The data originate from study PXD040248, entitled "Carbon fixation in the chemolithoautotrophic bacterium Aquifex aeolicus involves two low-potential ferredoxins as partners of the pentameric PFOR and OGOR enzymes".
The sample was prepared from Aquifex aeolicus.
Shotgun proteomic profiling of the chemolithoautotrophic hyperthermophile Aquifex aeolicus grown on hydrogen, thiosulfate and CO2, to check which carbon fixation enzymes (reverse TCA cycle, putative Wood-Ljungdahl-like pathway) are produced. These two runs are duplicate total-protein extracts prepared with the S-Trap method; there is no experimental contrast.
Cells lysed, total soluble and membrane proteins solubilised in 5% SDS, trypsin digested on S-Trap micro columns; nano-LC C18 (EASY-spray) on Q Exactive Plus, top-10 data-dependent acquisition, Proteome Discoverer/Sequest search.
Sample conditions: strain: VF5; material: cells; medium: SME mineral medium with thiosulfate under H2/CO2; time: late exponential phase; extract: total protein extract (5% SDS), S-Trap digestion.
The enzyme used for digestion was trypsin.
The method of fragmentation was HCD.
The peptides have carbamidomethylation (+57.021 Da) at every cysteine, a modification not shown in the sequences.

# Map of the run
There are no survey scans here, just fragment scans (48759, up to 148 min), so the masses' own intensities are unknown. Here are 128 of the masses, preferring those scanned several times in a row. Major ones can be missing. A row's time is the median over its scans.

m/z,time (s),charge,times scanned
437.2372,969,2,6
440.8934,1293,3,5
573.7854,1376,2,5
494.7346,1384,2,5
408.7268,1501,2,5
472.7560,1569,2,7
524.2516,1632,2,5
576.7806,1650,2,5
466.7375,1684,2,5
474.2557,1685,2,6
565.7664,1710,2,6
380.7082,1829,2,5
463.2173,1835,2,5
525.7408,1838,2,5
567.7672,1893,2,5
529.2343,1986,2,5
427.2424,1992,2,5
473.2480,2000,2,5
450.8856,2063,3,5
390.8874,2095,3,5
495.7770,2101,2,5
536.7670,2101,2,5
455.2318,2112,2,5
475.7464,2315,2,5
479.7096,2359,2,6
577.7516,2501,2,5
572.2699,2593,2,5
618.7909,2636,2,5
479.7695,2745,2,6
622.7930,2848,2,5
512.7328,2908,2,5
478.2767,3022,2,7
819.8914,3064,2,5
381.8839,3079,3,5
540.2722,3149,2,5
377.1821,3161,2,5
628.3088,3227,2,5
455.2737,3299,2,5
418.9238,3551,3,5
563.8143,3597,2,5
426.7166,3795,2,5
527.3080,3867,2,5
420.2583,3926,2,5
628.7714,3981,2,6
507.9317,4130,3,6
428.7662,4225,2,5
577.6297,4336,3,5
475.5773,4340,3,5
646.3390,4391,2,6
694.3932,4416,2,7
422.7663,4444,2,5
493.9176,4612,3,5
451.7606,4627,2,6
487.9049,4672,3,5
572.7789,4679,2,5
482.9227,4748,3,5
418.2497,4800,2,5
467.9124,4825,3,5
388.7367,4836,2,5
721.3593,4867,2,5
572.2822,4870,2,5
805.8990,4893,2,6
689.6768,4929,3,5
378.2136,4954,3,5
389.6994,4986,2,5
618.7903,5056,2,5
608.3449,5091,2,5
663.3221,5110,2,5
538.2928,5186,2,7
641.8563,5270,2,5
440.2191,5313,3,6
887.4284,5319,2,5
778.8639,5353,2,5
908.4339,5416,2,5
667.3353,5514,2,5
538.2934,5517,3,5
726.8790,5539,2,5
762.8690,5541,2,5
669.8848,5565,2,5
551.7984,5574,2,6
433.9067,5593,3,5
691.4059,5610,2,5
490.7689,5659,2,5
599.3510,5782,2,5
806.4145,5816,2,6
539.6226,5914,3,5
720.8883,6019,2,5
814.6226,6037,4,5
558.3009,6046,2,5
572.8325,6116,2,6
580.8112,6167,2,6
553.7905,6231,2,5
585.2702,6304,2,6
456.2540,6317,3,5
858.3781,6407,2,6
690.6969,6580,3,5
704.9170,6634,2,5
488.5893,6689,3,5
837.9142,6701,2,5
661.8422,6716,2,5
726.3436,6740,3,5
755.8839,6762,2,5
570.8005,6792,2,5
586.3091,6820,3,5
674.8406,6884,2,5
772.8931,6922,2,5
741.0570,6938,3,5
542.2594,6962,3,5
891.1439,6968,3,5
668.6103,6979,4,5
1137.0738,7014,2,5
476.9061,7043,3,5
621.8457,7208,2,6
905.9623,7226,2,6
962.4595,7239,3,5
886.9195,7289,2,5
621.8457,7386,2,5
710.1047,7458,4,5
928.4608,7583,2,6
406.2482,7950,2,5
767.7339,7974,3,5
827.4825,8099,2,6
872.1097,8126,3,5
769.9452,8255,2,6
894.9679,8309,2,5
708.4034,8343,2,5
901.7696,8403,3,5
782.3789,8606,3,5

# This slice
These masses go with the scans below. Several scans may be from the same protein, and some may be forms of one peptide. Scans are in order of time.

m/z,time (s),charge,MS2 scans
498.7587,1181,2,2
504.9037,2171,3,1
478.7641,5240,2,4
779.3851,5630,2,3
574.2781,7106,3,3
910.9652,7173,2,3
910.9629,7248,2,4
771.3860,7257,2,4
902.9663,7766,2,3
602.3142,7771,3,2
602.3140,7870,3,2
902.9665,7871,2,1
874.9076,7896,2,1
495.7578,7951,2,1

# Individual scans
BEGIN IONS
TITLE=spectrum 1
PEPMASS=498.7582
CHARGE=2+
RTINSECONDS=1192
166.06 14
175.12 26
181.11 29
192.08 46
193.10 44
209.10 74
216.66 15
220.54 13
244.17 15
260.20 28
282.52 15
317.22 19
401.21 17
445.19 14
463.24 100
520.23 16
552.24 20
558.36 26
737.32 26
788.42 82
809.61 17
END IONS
Shortlist:
  AHDDIQGLK - high, 99%
Assignments: [(260.20, "y2"), (317.22, "y3"), (558.36, "y5"), (788.42, "y7"), (463.24, "y8²⁺"), (209.10, "b2"), (552.24, "b5"), (737.32, "b7"), (181.11, "a2")]

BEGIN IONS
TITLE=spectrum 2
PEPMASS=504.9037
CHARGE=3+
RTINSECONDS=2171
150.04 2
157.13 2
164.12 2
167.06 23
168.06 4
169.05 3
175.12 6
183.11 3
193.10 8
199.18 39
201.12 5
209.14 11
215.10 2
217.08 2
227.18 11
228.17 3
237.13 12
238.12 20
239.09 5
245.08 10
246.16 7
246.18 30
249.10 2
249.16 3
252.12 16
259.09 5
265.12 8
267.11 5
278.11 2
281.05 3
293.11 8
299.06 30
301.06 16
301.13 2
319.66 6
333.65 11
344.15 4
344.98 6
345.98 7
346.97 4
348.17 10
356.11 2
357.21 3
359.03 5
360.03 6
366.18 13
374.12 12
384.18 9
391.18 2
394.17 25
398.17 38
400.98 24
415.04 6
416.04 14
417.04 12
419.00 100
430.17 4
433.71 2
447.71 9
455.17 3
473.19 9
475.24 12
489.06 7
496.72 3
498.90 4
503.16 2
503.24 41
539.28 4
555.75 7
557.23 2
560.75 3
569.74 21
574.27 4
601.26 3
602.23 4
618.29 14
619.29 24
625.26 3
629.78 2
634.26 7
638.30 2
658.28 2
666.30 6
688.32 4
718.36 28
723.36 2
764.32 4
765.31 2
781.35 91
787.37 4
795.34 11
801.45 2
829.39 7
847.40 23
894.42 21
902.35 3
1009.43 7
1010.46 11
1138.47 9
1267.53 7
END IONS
Shortlist:
  HVEHYEVDEEVK - high, 99%
Assignments: [(246.18, "y2"), (619.29, "y5"), (718.36, "y6"), (847.40, "y7"), (1010.46, "y8"), (574.27, "y9²⁺"), (688.32, "y11²⁺"), (237.13, "b2"), (366.18, "b3"), (503.24, "b4"), (252.12, "b4²⁺"), (666.30, "b5"), (333.65, "b5²⁺"), (795.34, "b6"), (398.17, "b6²⁺"), (447.71, "b7²⁺"), (1009.43, "b8"), (1138.47, "b9"), (569.74, "b9²⁺"), (1267.53, "b10"), (634.26, "b10²⁺"), (228.17, "y2-H2O"), (357.21, "y3-H2O"), (829.39, "y7-H2O"), (629.78, "y10-H2O²⁺"), (348.17, "b3-H2O"), (625.26, "b10-H2O²⁺"), (209.14, "a2"), (475.24, "a4"), (638.30, "a5"), (498.90, "p-H2O³⁺"), (344.15, "int(EVD)"), (356.11, "int(DEE-H2O)"), (374.12, "int(DEE)"), (430.17, "int(EHY)"), (473.19, "int(EVDE)")]

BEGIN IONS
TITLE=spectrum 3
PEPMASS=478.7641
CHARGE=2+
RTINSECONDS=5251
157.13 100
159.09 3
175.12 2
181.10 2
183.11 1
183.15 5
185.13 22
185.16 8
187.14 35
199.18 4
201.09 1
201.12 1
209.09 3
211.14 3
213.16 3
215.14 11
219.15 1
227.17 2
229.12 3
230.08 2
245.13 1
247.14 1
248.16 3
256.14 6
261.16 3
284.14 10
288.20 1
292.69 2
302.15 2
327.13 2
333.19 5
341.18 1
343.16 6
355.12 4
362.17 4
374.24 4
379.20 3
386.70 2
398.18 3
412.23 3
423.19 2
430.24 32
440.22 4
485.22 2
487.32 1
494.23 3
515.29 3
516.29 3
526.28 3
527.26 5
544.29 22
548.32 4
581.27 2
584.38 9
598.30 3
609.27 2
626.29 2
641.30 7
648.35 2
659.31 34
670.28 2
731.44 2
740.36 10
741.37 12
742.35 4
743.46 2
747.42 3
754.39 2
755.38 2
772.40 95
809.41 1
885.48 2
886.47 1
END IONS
Shortlist:
  AIIDNPWK - high, 99%
Assignments: [(333.19, "y2"), (430.24, "y3"), (544.29, "y4"), (659.31, "y5"), (772.40, "y6"), (386.70, "y6²⁺"), (885.48, "y7"), (185.13, "b2"), (412.23, "y3-H2O"), (526.28, "y4-H2O"), (527.26, "y4-NH3"), (754.39, "y6-H2O"), (755.38, "y6-NH3"), (157.13, "a2"), (199.18, "int(II-CO)"), (201.12, "int(ID-CO)"), (227.17, "int(II)"), (229.12, "int(ID)"), (230.08, "int(DN)"), (256.14, "int(PW-CO)"), (284.14, "int(PW)"), (327.13, "int(DNP)"), (343.16, "int(IDN)"), (398.18, "int(NPW)"), (440.22, "int(IDNP)"), (159.09, "Imm-W")]

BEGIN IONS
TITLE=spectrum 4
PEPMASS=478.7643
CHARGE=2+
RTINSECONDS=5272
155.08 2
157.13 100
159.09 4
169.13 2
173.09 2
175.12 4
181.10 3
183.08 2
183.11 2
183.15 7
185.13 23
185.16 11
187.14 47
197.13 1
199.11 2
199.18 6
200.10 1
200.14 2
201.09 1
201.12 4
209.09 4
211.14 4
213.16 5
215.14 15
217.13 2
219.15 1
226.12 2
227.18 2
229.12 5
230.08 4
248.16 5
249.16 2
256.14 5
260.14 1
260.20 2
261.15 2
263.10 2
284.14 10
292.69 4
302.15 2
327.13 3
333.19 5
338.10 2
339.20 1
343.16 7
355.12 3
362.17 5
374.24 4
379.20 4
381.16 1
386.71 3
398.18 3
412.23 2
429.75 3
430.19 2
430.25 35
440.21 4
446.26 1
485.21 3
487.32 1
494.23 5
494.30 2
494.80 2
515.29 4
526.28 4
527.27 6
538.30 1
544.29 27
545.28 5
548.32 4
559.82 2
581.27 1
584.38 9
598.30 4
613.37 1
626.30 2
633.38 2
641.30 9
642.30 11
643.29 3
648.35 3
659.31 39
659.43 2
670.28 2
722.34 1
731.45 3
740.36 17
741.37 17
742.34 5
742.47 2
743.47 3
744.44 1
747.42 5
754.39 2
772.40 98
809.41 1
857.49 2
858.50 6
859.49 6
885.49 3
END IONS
Same precursor as scan 3 and at about the same time. Recurring here: that scan's b2, y2, y3, y4, y5, y6, y6²⁺ and y7.
Shortlist:
  AIIDNPWK - high, 99%
Assignments: [(333.19, "y2"), (430.25, "y3"), (544.29, "y4"), (659.31, "y5"), (772.40, "y6"), (386.71, "y6²⁺"), (885.49, "y7"), (185.13, "b2"), (412.23, "y3-H2O"), (526.28, "y4-H2O"), (527.27, "y4-NH3"), (641.30, "y5-H2O"), (754.39, "y6-H2O"), (157.13, "a2"), (199.18, "int(II-CO)"), (201.12, "int(ID-CO)"), (227.18, "int(II)"), (229.12, "int(ID)"), (230.08, "int(DN)"), (256.14, "int(PW-CO)"), (284.14, "int(PW)"), (327.13, "int(DNP)"), (343.16, "int(IDN)"), (398.18, "int(NPW)"), (440.21, "int(IDNP)"), (159.09, "Imm-W")]

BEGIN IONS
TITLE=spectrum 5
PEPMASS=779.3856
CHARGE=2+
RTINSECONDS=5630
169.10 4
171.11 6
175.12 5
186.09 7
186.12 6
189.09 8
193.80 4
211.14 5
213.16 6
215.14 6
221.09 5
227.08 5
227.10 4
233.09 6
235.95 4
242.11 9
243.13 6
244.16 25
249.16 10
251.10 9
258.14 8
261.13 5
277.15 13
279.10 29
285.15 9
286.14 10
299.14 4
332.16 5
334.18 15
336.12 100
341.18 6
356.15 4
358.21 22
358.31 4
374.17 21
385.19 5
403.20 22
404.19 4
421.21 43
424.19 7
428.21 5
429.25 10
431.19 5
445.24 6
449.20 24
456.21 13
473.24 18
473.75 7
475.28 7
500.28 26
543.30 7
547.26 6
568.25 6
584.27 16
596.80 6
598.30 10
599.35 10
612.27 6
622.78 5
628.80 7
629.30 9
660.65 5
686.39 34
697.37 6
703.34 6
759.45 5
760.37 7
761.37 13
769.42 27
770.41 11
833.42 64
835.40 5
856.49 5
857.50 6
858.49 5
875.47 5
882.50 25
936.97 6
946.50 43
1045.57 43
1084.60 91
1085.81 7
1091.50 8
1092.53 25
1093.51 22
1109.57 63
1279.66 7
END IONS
Shortlist:
  YDGIYIM(ox)SVAANPK - high, 99%
Assignments: [(244.16, "y2"), (358.21, "y3"), (429.25, "y4"), (500.28, "y5"), (599.35, "y6"), (686.39, "y7"), (833.42, "y8"), (946.50, "y9"), (473.75, "y9²⁺"), (1109.57, "y10"), (1279.66, "y12"), (279.10, "b2"), (336.12, "b3"), (449.20, "b4"), (612.27, "b5"), (341.18, "y3-NH3"), (769.42, "y8-CH4SO"), (882.50, "y9-CH4SO"), (1045.57, "y10-CH4SO"), (431.19, "b4-H2O"), (251.10, "a2"), (421.21, "a4"), (584.27, "a5"), (171.11, "int(GI)"), (186.09, "int(AN)"), (249.16, "int(IY-CO)"), (258.14, "int(SVA)"), (261.13, "int(IM(ox))"), (277.15, "int(IY)"), (286.14, "int(DGI)"), (334.18, "int(GIY)"), (424.19, "int(YIM(ox))")]

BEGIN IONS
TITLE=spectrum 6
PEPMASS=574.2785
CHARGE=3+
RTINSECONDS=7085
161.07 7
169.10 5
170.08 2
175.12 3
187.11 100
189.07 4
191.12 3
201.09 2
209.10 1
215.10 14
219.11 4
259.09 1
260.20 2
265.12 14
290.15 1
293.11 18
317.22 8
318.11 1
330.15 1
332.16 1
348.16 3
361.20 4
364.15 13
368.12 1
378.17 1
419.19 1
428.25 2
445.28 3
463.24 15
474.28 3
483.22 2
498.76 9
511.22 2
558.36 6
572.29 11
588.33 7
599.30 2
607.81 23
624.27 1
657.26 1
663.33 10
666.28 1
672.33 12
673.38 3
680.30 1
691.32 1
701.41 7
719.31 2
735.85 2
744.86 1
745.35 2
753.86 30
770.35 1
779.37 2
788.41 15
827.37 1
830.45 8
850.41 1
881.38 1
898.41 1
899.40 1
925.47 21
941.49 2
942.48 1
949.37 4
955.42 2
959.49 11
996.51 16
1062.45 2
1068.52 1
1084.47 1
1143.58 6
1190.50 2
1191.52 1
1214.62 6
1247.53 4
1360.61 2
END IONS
Relative to scan 1, this peptide measures about 724.31 Da heavier. Shared peaks include that scan's y2, y3, y5, y7 and y8²⁺.
Shortlist:
  DVYEAFAHDDIQGLK - high, 99%
Assignments: [(260.20, "y2"), (317.22, "y3"), (445.28, "y4"), (558.36, "y5"), (673.38, "y6"), (788.41, "y7"), (925.47, "y8"), (463.24, "y8²⁺"), (996.51, "y9"), (498.76, "y9²⁺"), (1143.58, "y10"), (572.29, "y10²⁺"), (1214.62, "y11"), (607.81, "y11²⁺"), (672.33, "y12²⁺"), (753.86, "y13²⁺"), (215.10, "b2"), (378.17, "b3"), (428.25, "y4-NH3"), (599.30, "y11-NH3²⁺"), (663.33, "y12-H2O²⁺"), (744.86, "y13-H2O²⁺"), (745.35, "y13-NH3²⁺"), (187.11, "a2"), (191.12, "int(AF-CO)"), (201.09, "int(EA)"), (209.10, "int(AH)"), (219.11, "int(AF)"), (265.12, "int(YE-CO)"), (290.15, "int(AFA)"), (293.11, "int(YE)"), (330.15, "int(EAF-H2O)"), (348.16, "int(EAF)"), (364.15, "int(YEA)"), (368.12, "int(HDD)"), (419.19, "int(EAFA)"), (511.22, "int(YEAF)")]
Probable second peptide in the scan: GMEELNLWR (2+), giving y1 175.12, b2 189.07, b3 318.11, y2 361.20, y3 474.28, y4 588.33, y5 701.41, y6 830.45, y7 959.49

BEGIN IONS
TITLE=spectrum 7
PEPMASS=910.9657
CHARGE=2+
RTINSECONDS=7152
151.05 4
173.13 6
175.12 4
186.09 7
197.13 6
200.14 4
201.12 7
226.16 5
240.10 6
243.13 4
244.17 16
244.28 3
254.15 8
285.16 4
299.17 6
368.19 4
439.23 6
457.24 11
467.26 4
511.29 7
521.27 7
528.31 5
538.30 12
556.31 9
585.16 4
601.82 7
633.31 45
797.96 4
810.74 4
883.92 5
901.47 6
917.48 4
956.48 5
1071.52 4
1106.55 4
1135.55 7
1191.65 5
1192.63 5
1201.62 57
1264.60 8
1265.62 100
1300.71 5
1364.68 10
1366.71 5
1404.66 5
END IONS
Shortlist:
  ASLGQVPPDLSSM(ox)YLAR - fairly high, 90%
Assignments: [(175.12, "y1"), (956.48, "y8"), (1071.52, "y9"), (1265.62, "y11"), (633.31, "y11²⁺"), (1364.68, "y12"), (457.24, "b5"), (556.31, "b6"), (1201.62, "y11-CH4SO"), (254.15, "b3-H2O"), (439.23, "b5-H2O"), (538.30, "b6-H2O"), (1135.55, "b12-NH3"), (244.17, "a3"), (528.31, "a6"), (173.13, "int(SL-CO)"), (186.09, "int(GQ)"), (197.13, "int(VP)"), (201.12, "int(SL)"), (285.16, "int(GQV)"), (299.17, "int(LGQ)")]

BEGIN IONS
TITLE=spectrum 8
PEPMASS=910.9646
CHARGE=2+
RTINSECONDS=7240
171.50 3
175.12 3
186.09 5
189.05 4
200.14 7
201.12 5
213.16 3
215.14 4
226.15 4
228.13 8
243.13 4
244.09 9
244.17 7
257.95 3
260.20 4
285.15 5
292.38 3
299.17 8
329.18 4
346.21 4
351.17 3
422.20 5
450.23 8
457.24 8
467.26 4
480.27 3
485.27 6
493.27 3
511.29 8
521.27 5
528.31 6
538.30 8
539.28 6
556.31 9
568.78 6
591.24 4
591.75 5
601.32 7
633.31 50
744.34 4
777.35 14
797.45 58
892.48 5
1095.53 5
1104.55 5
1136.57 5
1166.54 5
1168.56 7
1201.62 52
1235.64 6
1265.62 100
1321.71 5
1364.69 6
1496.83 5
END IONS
The same precursor as scan 7. Recurring here: that scan's b5, b6, y1, y11, y11²⁺ and y12.
Shortlist:
  ASLGQVPPDLSSM(ox)YLAR - fairly high, 90%
Assignments: [(175.12, "y1"), (1168.56, "y10"), (1265.62, "y11"), (633.31, "y11²⁺"), (1364.69, "y12"), (329.18, "b4"), (457.24, "b5"), (556.31, "b6"), (892.48, "y8-CH4SO"), (1201.62, "y11-CH4SO"), (601.32, "y11-CH4SO²⁺"), (538.30, "b6-H2O"), (539.28, "b6-NH3"), (244.17, "a3"), (528.31, "a6"), (285.15, "int(GQV)"), (299.17, "int(LGQ)")]

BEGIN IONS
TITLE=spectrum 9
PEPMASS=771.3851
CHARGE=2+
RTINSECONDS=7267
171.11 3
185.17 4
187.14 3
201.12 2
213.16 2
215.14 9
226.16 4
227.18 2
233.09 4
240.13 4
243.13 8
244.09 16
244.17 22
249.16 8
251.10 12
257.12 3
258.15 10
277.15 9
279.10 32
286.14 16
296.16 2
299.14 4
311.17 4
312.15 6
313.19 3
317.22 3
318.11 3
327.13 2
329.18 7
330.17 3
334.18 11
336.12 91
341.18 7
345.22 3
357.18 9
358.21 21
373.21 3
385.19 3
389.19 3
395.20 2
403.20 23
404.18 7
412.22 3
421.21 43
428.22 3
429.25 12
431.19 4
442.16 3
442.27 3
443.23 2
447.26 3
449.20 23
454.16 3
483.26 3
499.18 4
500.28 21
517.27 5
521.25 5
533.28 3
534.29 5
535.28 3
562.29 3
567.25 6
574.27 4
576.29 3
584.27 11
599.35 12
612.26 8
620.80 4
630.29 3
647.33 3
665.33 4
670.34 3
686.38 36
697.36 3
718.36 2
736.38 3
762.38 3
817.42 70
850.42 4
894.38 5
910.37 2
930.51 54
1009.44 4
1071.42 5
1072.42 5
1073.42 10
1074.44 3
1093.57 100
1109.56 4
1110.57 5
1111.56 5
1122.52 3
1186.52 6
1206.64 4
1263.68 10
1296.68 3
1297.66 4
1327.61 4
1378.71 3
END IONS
Against scan 5, the neutral mass is about 16.00 Da lighter. Shared peaks include that scan's b4, b5, y2, y3, y4, y5, y6 and y7. Moved by the same mass: scan 5's y8 to 817.42, y9 to 930.51, y10 to 1093.57, y12 to 1263.68.
Shortlist:
  YDGIYIMSVAANPK - high, 99%
Assignments: [(244.17, "y2"), (358.21, "y3"), (429.25, "y4"), (500.28, "y5"), (599.35, "y6"), (686.38, "y7"), (817.42, "y8"), (930.51, "y9"), (1093.57, "y10"), (1263.68, "y12"), (1378.71, "y13"), (279.10, "b2"), (336.12, "b3"), (449.20, "b4"), (612.26, "b5"), (226.16, "y2-H2O"), (341.18, "y3-NH3"), (412.22, "y4-NH3"), (483.26, "y5-NH3"), (318.11, "b3-H2O"), (431.19, "b4-H2O"), (251.10, "a2"), (421.21, "a4"), (584.27, "a5"), (762.38, "p-H2O²⁺"), (171.11, "int(GI)"), (240.13, "int(SVA-H2O)"), (249.16, "int(IY-CO)"), (257.12, "int(AAN)"), (258.15, "int(SVA)"), (277.15, "int(IY)"), (286.14, "int(DGI)"), (329.18, "int(SVAA)"), (334.18, "int(GIY)"), (389.19, "int(MSVA)"), (447.26, "int(GIYI)")]

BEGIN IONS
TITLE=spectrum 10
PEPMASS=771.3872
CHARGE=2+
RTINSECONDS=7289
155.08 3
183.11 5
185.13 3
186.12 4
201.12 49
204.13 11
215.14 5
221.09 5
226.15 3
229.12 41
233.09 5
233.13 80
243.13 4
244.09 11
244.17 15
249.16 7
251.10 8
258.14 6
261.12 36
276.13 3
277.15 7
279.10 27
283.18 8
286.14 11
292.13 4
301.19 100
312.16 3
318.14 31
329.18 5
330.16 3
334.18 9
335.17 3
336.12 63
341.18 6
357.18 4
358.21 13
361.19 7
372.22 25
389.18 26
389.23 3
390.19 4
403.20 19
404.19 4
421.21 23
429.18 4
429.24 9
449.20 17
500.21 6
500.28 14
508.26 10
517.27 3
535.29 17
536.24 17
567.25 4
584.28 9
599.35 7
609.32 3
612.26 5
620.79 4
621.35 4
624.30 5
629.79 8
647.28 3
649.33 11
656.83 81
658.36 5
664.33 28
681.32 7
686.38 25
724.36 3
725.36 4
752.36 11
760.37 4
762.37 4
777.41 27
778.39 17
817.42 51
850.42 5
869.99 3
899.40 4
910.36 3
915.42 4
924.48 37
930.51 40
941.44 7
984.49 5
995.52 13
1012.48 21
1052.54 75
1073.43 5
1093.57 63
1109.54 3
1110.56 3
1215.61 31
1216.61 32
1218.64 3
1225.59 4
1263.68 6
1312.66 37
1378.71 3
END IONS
The same precursor as scan 9 and at about the same time. The peaks in common include scan 9's y5, y6, y7, y8, y9, y10, y12 and y13.
Shortlist:
  YDGIYIMSVAANPK - high, 99%
Assignments: [(244.17, "y2"), (358.21, "y3"), (429.24, "y4"), (500.28, "y5"), (599.35, "y6"), (686.38, "y7"), (817.42, "y8"), (930.51, "y9"), (1093.57, "y10"), (1263.68, "y12"), (1378.71, "y13"), (279.10, "b2"), (336.12, "b3"), (449.20, "b4"), (612.26, "b5"), (226.15, "y2-H2O"), (341.18, "y3-NH3"), (251.10, "a2"), (421.21, "a4"), (258.14, "int(SVA)"), (286.14, "int(DGI)"), (329.18, "int(SVAA)"), (334.18, "int(GIY)")]
Probable second peptide in the scan: VEPYGAFIEYAPGK (2+), giving y2 204.13, b2 229.12, y3 301.19, y4 372.22, y5 535.29, y6 664.33, y7 777.41, y8 924.48, y9 995.52, y10 1052.54, y11 1215.61, y12 1312.66

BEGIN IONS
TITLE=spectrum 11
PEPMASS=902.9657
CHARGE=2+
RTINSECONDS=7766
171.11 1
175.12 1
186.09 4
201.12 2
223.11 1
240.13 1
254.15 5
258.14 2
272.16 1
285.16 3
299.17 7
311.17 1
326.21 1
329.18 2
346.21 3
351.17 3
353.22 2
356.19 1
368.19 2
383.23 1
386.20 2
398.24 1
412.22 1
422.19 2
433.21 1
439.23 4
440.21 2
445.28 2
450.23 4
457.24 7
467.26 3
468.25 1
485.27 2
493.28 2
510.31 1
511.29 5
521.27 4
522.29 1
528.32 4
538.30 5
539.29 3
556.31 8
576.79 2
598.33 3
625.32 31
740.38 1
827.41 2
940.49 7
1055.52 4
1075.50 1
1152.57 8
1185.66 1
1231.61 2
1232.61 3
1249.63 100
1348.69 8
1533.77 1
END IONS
Compared with scan 8, the neutral mass is about 16.00 Da lighter. Shared peaks include that scan's b4, b5, b6 and y1. Shifted by that mass, divided by the ion's charge: scan 8's y11 to 1249.63, y11²⁺ to 625.32, y12 to 1348.69.
Shortlist:
  ASLGQVPPDLSSMYLAR - high, 99%
Assignments: [(175.12, "y1"), (740.38, "y6"), (827.41, "y7"), (940.49, "y8"), (1055.52, "y9"), (576.79, "y10²⁺"), (1249.63, "y11"), (625.32, "y11²⁺"), (1348.69, "y12"), (1533.77, "y14"), (272.16, "b3"), (329.18, "b4"), (457.24, "b5"), (556.31, "b6"), (1231.61, "y11-H2O"), (254.15, "b3-H2O"), (311.17, "b4-H2O"), (439.23, "b5-H2O"), (440.21, "b5-NH3"), (538.30, "b6-H2O"), (528.32, "a6"), (171.11, "int(LG)"), (186.09, "int(GQ)"), (201.12, "int(SL)"), (240.13, "int(SLG-H2O)"), (258.14, "int(SLG)"), (285.16, "int(GQV)"), (299.17, "int(LGQ)"), (386.20, "int(SLGQ)"), (398.24, "int(LGQV)"), (1232.61, "y11-H2O isotope")]

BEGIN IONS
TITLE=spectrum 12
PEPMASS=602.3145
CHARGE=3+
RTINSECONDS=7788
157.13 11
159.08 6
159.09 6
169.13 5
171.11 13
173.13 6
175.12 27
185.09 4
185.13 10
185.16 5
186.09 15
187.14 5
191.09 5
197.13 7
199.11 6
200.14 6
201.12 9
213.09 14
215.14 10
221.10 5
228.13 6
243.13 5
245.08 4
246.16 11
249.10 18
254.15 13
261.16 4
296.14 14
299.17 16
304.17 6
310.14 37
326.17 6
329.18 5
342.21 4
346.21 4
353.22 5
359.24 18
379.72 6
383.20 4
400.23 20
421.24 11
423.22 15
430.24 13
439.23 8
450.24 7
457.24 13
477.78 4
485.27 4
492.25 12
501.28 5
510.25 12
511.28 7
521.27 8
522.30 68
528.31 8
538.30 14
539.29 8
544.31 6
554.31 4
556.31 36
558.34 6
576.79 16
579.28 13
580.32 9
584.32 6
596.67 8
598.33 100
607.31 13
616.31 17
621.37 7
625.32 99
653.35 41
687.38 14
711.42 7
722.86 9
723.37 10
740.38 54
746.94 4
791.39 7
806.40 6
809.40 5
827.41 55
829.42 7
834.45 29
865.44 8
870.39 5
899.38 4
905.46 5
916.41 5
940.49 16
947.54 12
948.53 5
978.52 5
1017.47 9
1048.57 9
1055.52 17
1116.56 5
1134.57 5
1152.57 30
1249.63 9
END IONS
The same neutral mass as scan 11, at another charge and at about the same time. Shared peaks include that scan's y1, y6, y7, y8, y9, y10²⁺, y11 and y11²⁺.
Shortlist:
  ASLGQVPPDLSSMYLAR - high, 99%
Assignments: [(175.12, "y1"), (246.16, "y2"), (359.24, "y3"), (522.30, "y4"), (653.35, "y5"), (740.38, "y6"), (827.41, "y7"), (940.49, "y8"), (1055.52, "y9"), (576.79, "y10²⁺"), (1249.63, "y11"), (625.32, "y11²⁺"), (159.08, "b2"), (329.18, "b4"), (457.24, "b5"), (556.31, "b6"), (865.44, "b9"), (978.52, "b10"), (342.21, "y3-NH3"), (809.40, "y7-H2O"), (616.31, "y11-H2O²⁺"), (254.15, "b3-H2O"), (439.23, "b5-H2O"), (538.30, "b6-H2O"), (539.29, "b6-NH3"), (528.31, "a6"), (157.13, "int(LA-CO)"), (169.13, "int(VP-CO)"), (171.11, "int(LG)"), (173.13, "int(SL-CO)"), (185.09, "int(PD-CO)"), (185.13, "int(LA)"), (186.09, "int(GQ)"), (197.13, "int(VP)"), (200.14, "int(QV-CO)"), (201.12, "int(SL)"), (213.09, "int(PD)"), (228.13, "int(QV)"), (299.17, "int(LGQ)"), (310.14, "int(PPD)"), (326.17, "int(PDL)"), (423.22, "int(PPDL)"), (510.25, "int(PPDLS)")]

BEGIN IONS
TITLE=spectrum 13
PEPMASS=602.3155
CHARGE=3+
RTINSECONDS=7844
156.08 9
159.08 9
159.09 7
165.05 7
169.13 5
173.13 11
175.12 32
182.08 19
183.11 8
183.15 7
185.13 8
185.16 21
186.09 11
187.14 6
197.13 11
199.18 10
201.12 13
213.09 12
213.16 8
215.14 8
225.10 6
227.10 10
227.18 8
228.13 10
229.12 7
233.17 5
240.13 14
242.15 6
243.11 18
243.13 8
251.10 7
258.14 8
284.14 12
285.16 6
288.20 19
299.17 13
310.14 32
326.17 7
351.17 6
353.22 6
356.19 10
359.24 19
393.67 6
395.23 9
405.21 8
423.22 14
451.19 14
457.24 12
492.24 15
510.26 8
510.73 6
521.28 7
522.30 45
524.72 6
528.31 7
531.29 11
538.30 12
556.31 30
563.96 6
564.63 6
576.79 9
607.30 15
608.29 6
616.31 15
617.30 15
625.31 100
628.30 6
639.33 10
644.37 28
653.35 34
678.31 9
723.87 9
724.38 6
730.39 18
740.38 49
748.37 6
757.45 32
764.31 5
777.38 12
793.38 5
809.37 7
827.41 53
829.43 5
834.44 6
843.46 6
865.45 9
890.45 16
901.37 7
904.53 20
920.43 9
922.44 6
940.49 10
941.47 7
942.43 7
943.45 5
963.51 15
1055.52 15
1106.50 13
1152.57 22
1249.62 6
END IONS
The same precursor as scan 12. Shared peaks include that scan's y5, y6, y7, y8, y9, y10²⁺, y11 and y11²⁺.
Shortlist:
  ASLGQVPPDLSSMYLAR - high, 99%
Assignments: [(175.12, "y1"), (359.24, "y3"), (522.30, "y4"), (653.35, "y5"), (740.38, "y6"), (827.41, "y7"), (940.49, "y8"), (1055.52, "y9"), (1152.57, "y10"), (576.79, "y10²⁺"), (1249.62, "y11"), (625.31, "y11²⁺"), (159.08, "b2"), (457.24, "b5"), (556.31, "b6"), (865.45, "b9"), (616.31, "y11-H2O²⁺"), (538.30, "b6-H2O"), (528.31, "a6"), (240.13, "int(SLG-H2O)"), (258.14, "int(SLG)"), (285.16, "int(GQV)"), (299.17, "int(LGQ)"), (310.14, "int(PPD)"), (326.17, "int(PDL)"), (423.22, "int(PPDL)"), (510.26, "int(PPDLS)")]

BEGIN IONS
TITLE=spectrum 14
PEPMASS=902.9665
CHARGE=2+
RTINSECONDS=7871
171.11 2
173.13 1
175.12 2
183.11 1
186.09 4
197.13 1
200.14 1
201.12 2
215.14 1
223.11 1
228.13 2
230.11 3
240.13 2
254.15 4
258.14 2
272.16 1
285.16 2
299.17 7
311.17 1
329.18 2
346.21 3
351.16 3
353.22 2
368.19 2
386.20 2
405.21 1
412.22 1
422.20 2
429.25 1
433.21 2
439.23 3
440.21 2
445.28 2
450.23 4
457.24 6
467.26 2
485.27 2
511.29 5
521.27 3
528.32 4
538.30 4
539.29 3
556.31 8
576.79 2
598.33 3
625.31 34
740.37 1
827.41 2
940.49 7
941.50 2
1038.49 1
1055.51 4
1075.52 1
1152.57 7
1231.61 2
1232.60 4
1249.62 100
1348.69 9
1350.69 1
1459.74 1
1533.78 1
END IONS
Same precursor as scan 11, but 2 min later. The peaks in common include that scan's y7, y8, y9, y10²⁺, y11, y11²⁺, y12 and y14.
Shortlist:
  ASLGQVPPDLSSMYLAR - high, 99%
Assignments: [(175.12, "y1"), (740.37, "y6"), (827.41, "y7"), (940.49, "y8"), (1055.51, "y9"), (576.79, "y10²⁺"), (1249.62, "y11"), (625.31, "y11²⁺"), (1348.69, "y12"), (1533.78, "y14"), (272.16, "b3"), (329.18, "b4"), (457.24, "b5"), (556.31, "b6"), (1038.49, "y9-NH3"), (1231.61, "y11-H2O"), (1232.60, "y11-NH3"), (254.15, "b3-H2O"), (311.17, "b4-H2O"), (439.23, "b5-H2O"), (440.21, "b5-NH3"), (538.30, "b6-H2O"), (539.29, "b6-NH3"), (429.25, "a5"), (528.32, "a6"), (171.11, "int(LG)"), (173.13, "int(SL-CO)"), (183.11, "int(SL-H2O)"), (186.09, "int(GQ)"), (197.13, "int(VP)"), (200.14, "int(QV-CO)"), (201.12, "int(SL)"), (228.13, "int(QV)"), (240.13, "int(SLG-H2O)"), (258.14, "int(SLG)"), (285.16, "int(GQV)"), (299.17, "int(LGQ)"), (386.20, "int(SLGQ)")]

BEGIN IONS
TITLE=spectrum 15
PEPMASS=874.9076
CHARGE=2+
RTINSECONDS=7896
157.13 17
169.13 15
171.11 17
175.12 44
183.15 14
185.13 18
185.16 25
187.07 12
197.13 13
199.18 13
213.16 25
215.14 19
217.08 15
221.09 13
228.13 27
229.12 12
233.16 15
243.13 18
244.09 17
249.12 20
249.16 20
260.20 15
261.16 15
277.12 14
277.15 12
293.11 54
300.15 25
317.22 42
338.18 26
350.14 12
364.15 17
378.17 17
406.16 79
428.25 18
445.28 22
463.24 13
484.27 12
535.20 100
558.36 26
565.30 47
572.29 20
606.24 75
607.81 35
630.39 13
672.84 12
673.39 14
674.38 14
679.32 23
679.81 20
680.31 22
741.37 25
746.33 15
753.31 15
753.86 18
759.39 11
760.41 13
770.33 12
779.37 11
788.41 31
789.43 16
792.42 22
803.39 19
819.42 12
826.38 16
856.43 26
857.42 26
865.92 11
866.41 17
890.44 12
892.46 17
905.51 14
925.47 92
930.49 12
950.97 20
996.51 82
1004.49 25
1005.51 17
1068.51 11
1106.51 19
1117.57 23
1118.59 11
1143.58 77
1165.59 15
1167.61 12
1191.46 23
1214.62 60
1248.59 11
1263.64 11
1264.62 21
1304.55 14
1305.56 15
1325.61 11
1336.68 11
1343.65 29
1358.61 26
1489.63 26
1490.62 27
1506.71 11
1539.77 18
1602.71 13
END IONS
Against scan 6, this peptide measures about 27.99 Da heavier. The peaks in common include that scan's y8, y8²⁺, y9, y10, y10²⁺, y11, y11²⁺ and y13²⁺. Shifted by that mass: that scan's b3 to 406.16.
Shortlist:
  (fo)-DVYEAFAHDDIQGLK - fairly high, 90%
Assignments: [(260.20, "y2"), (317.22, "y3"), (445.28, "y4"), (558.36, "y5"), (673.39, "y6"), (788.41, "y7"), (925.47, "y8"), (463.24, "y8²⁺"), (996.51, "y9"), (1143.58, "y10"), (572.29, "y10²⁺"), (1214.62, "y11"), (607.81, "y11²⁺"), (1343.65, "y12"), (1506.71, "y13"), (753.86, "y13²⁺"), (803.39, "y14²⁺"), (406.16, "b3"), (535.20, "b4"), (606.24, "b5"), (753.31, "b6"), (1191.46, "b10"), (1304.55, "b11"), (1489.63, "b13"), (1602.71, "b14"), (428.25, "y4-NH3"), (378.17, "a3"), (866.41, "p-NH3²⁺"), (171.11, "int(GL)"), (229.12, "int(DI)"), (293.11, "int(YE)"), (364.15, "int(YEA)"), (1305.56, "b11 isotope")]

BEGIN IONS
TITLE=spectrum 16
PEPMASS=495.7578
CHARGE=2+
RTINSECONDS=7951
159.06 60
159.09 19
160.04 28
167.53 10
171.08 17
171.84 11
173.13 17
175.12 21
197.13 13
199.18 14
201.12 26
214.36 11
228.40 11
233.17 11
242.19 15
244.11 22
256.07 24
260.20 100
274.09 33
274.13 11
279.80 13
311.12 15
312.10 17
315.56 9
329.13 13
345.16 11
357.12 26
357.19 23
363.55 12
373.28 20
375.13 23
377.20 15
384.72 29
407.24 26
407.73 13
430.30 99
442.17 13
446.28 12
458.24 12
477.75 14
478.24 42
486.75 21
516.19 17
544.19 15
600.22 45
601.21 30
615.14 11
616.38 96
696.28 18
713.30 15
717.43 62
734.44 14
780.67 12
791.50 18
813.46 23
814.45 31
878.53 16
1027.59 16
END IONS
Shortlist:
  (fo)-MNTWGLIK - fairly high, 90%
Assignments: [(260.20, "y2"), (373.28, "y3"), (430.30, "y4"), (616.38, "y5"), (717.43, "y6"), (160.04, "b1"), (274.09, "b2"), (375.13, "b3"), (242.19, "y2-H2O"), (813.46, "y7-H2O"), (814.45, "y7-NH3"), (407.24, "y7-H2O²⁺"), (407.73, "y7-NH3²⁺"), (256.07, "b2-H2O"), (357.12, "b3-H2O"), (600.22, "b5-H2O"), (601.21, "b5-NH3"), (713.30, "b6-H2O"), (486.75, "p-H2O²⁺"), (244.11, "int(WG)"), (357.19, "int(WGL)"), (458.24, "int(TWGL)"), (159.09, "Imm-W")]

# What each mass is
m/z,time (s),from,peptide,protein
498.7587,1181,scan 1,AHDDIQGLK,cyc
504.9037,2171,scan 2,HVEHYEVDEEVK,cyc
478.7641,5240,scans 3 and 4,AIIDNPWK,cyc
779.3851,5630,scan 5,YDGIYIM(ox)SVAANPK,cyc
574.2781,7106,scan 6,DVYEAFAHDDIQGLK,cyc
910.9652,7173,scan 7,ASLGQVPPDLSSM(ox)YLAR,cyc
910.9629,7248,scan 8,ASLGQVPPDLSSM(ox)YLAR,cyc
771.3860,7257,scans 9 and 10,YDGIYIMSVAANPK,cyc
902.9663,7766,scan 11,ASLGQVPPDLSSMYLAR,cyc
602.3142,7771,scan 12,ASLGQVPPDLSSMYLAR,cyc
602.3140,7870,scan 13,ASLGQVPPDLSSMYLAR,cyc
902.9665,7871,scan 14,ASLGQVPPDLSSMYLAR,cyc
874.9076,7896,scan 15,(fo)-DVYEAFAHDDIQGLK,cyc
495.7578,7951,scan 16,(fo)-MNTWGLIK,cyc

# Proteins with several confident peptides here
- Scans 1, 2, 3, 4, 5, 6, 7, 8, 9, 10, 11, 12, 13, 14, 15 and 16: 7 peptides of Cytochrome c (cyc, O66458). These scans cover residues 1-8, 31-50, 78-91 and 119-150 of its 240 residues.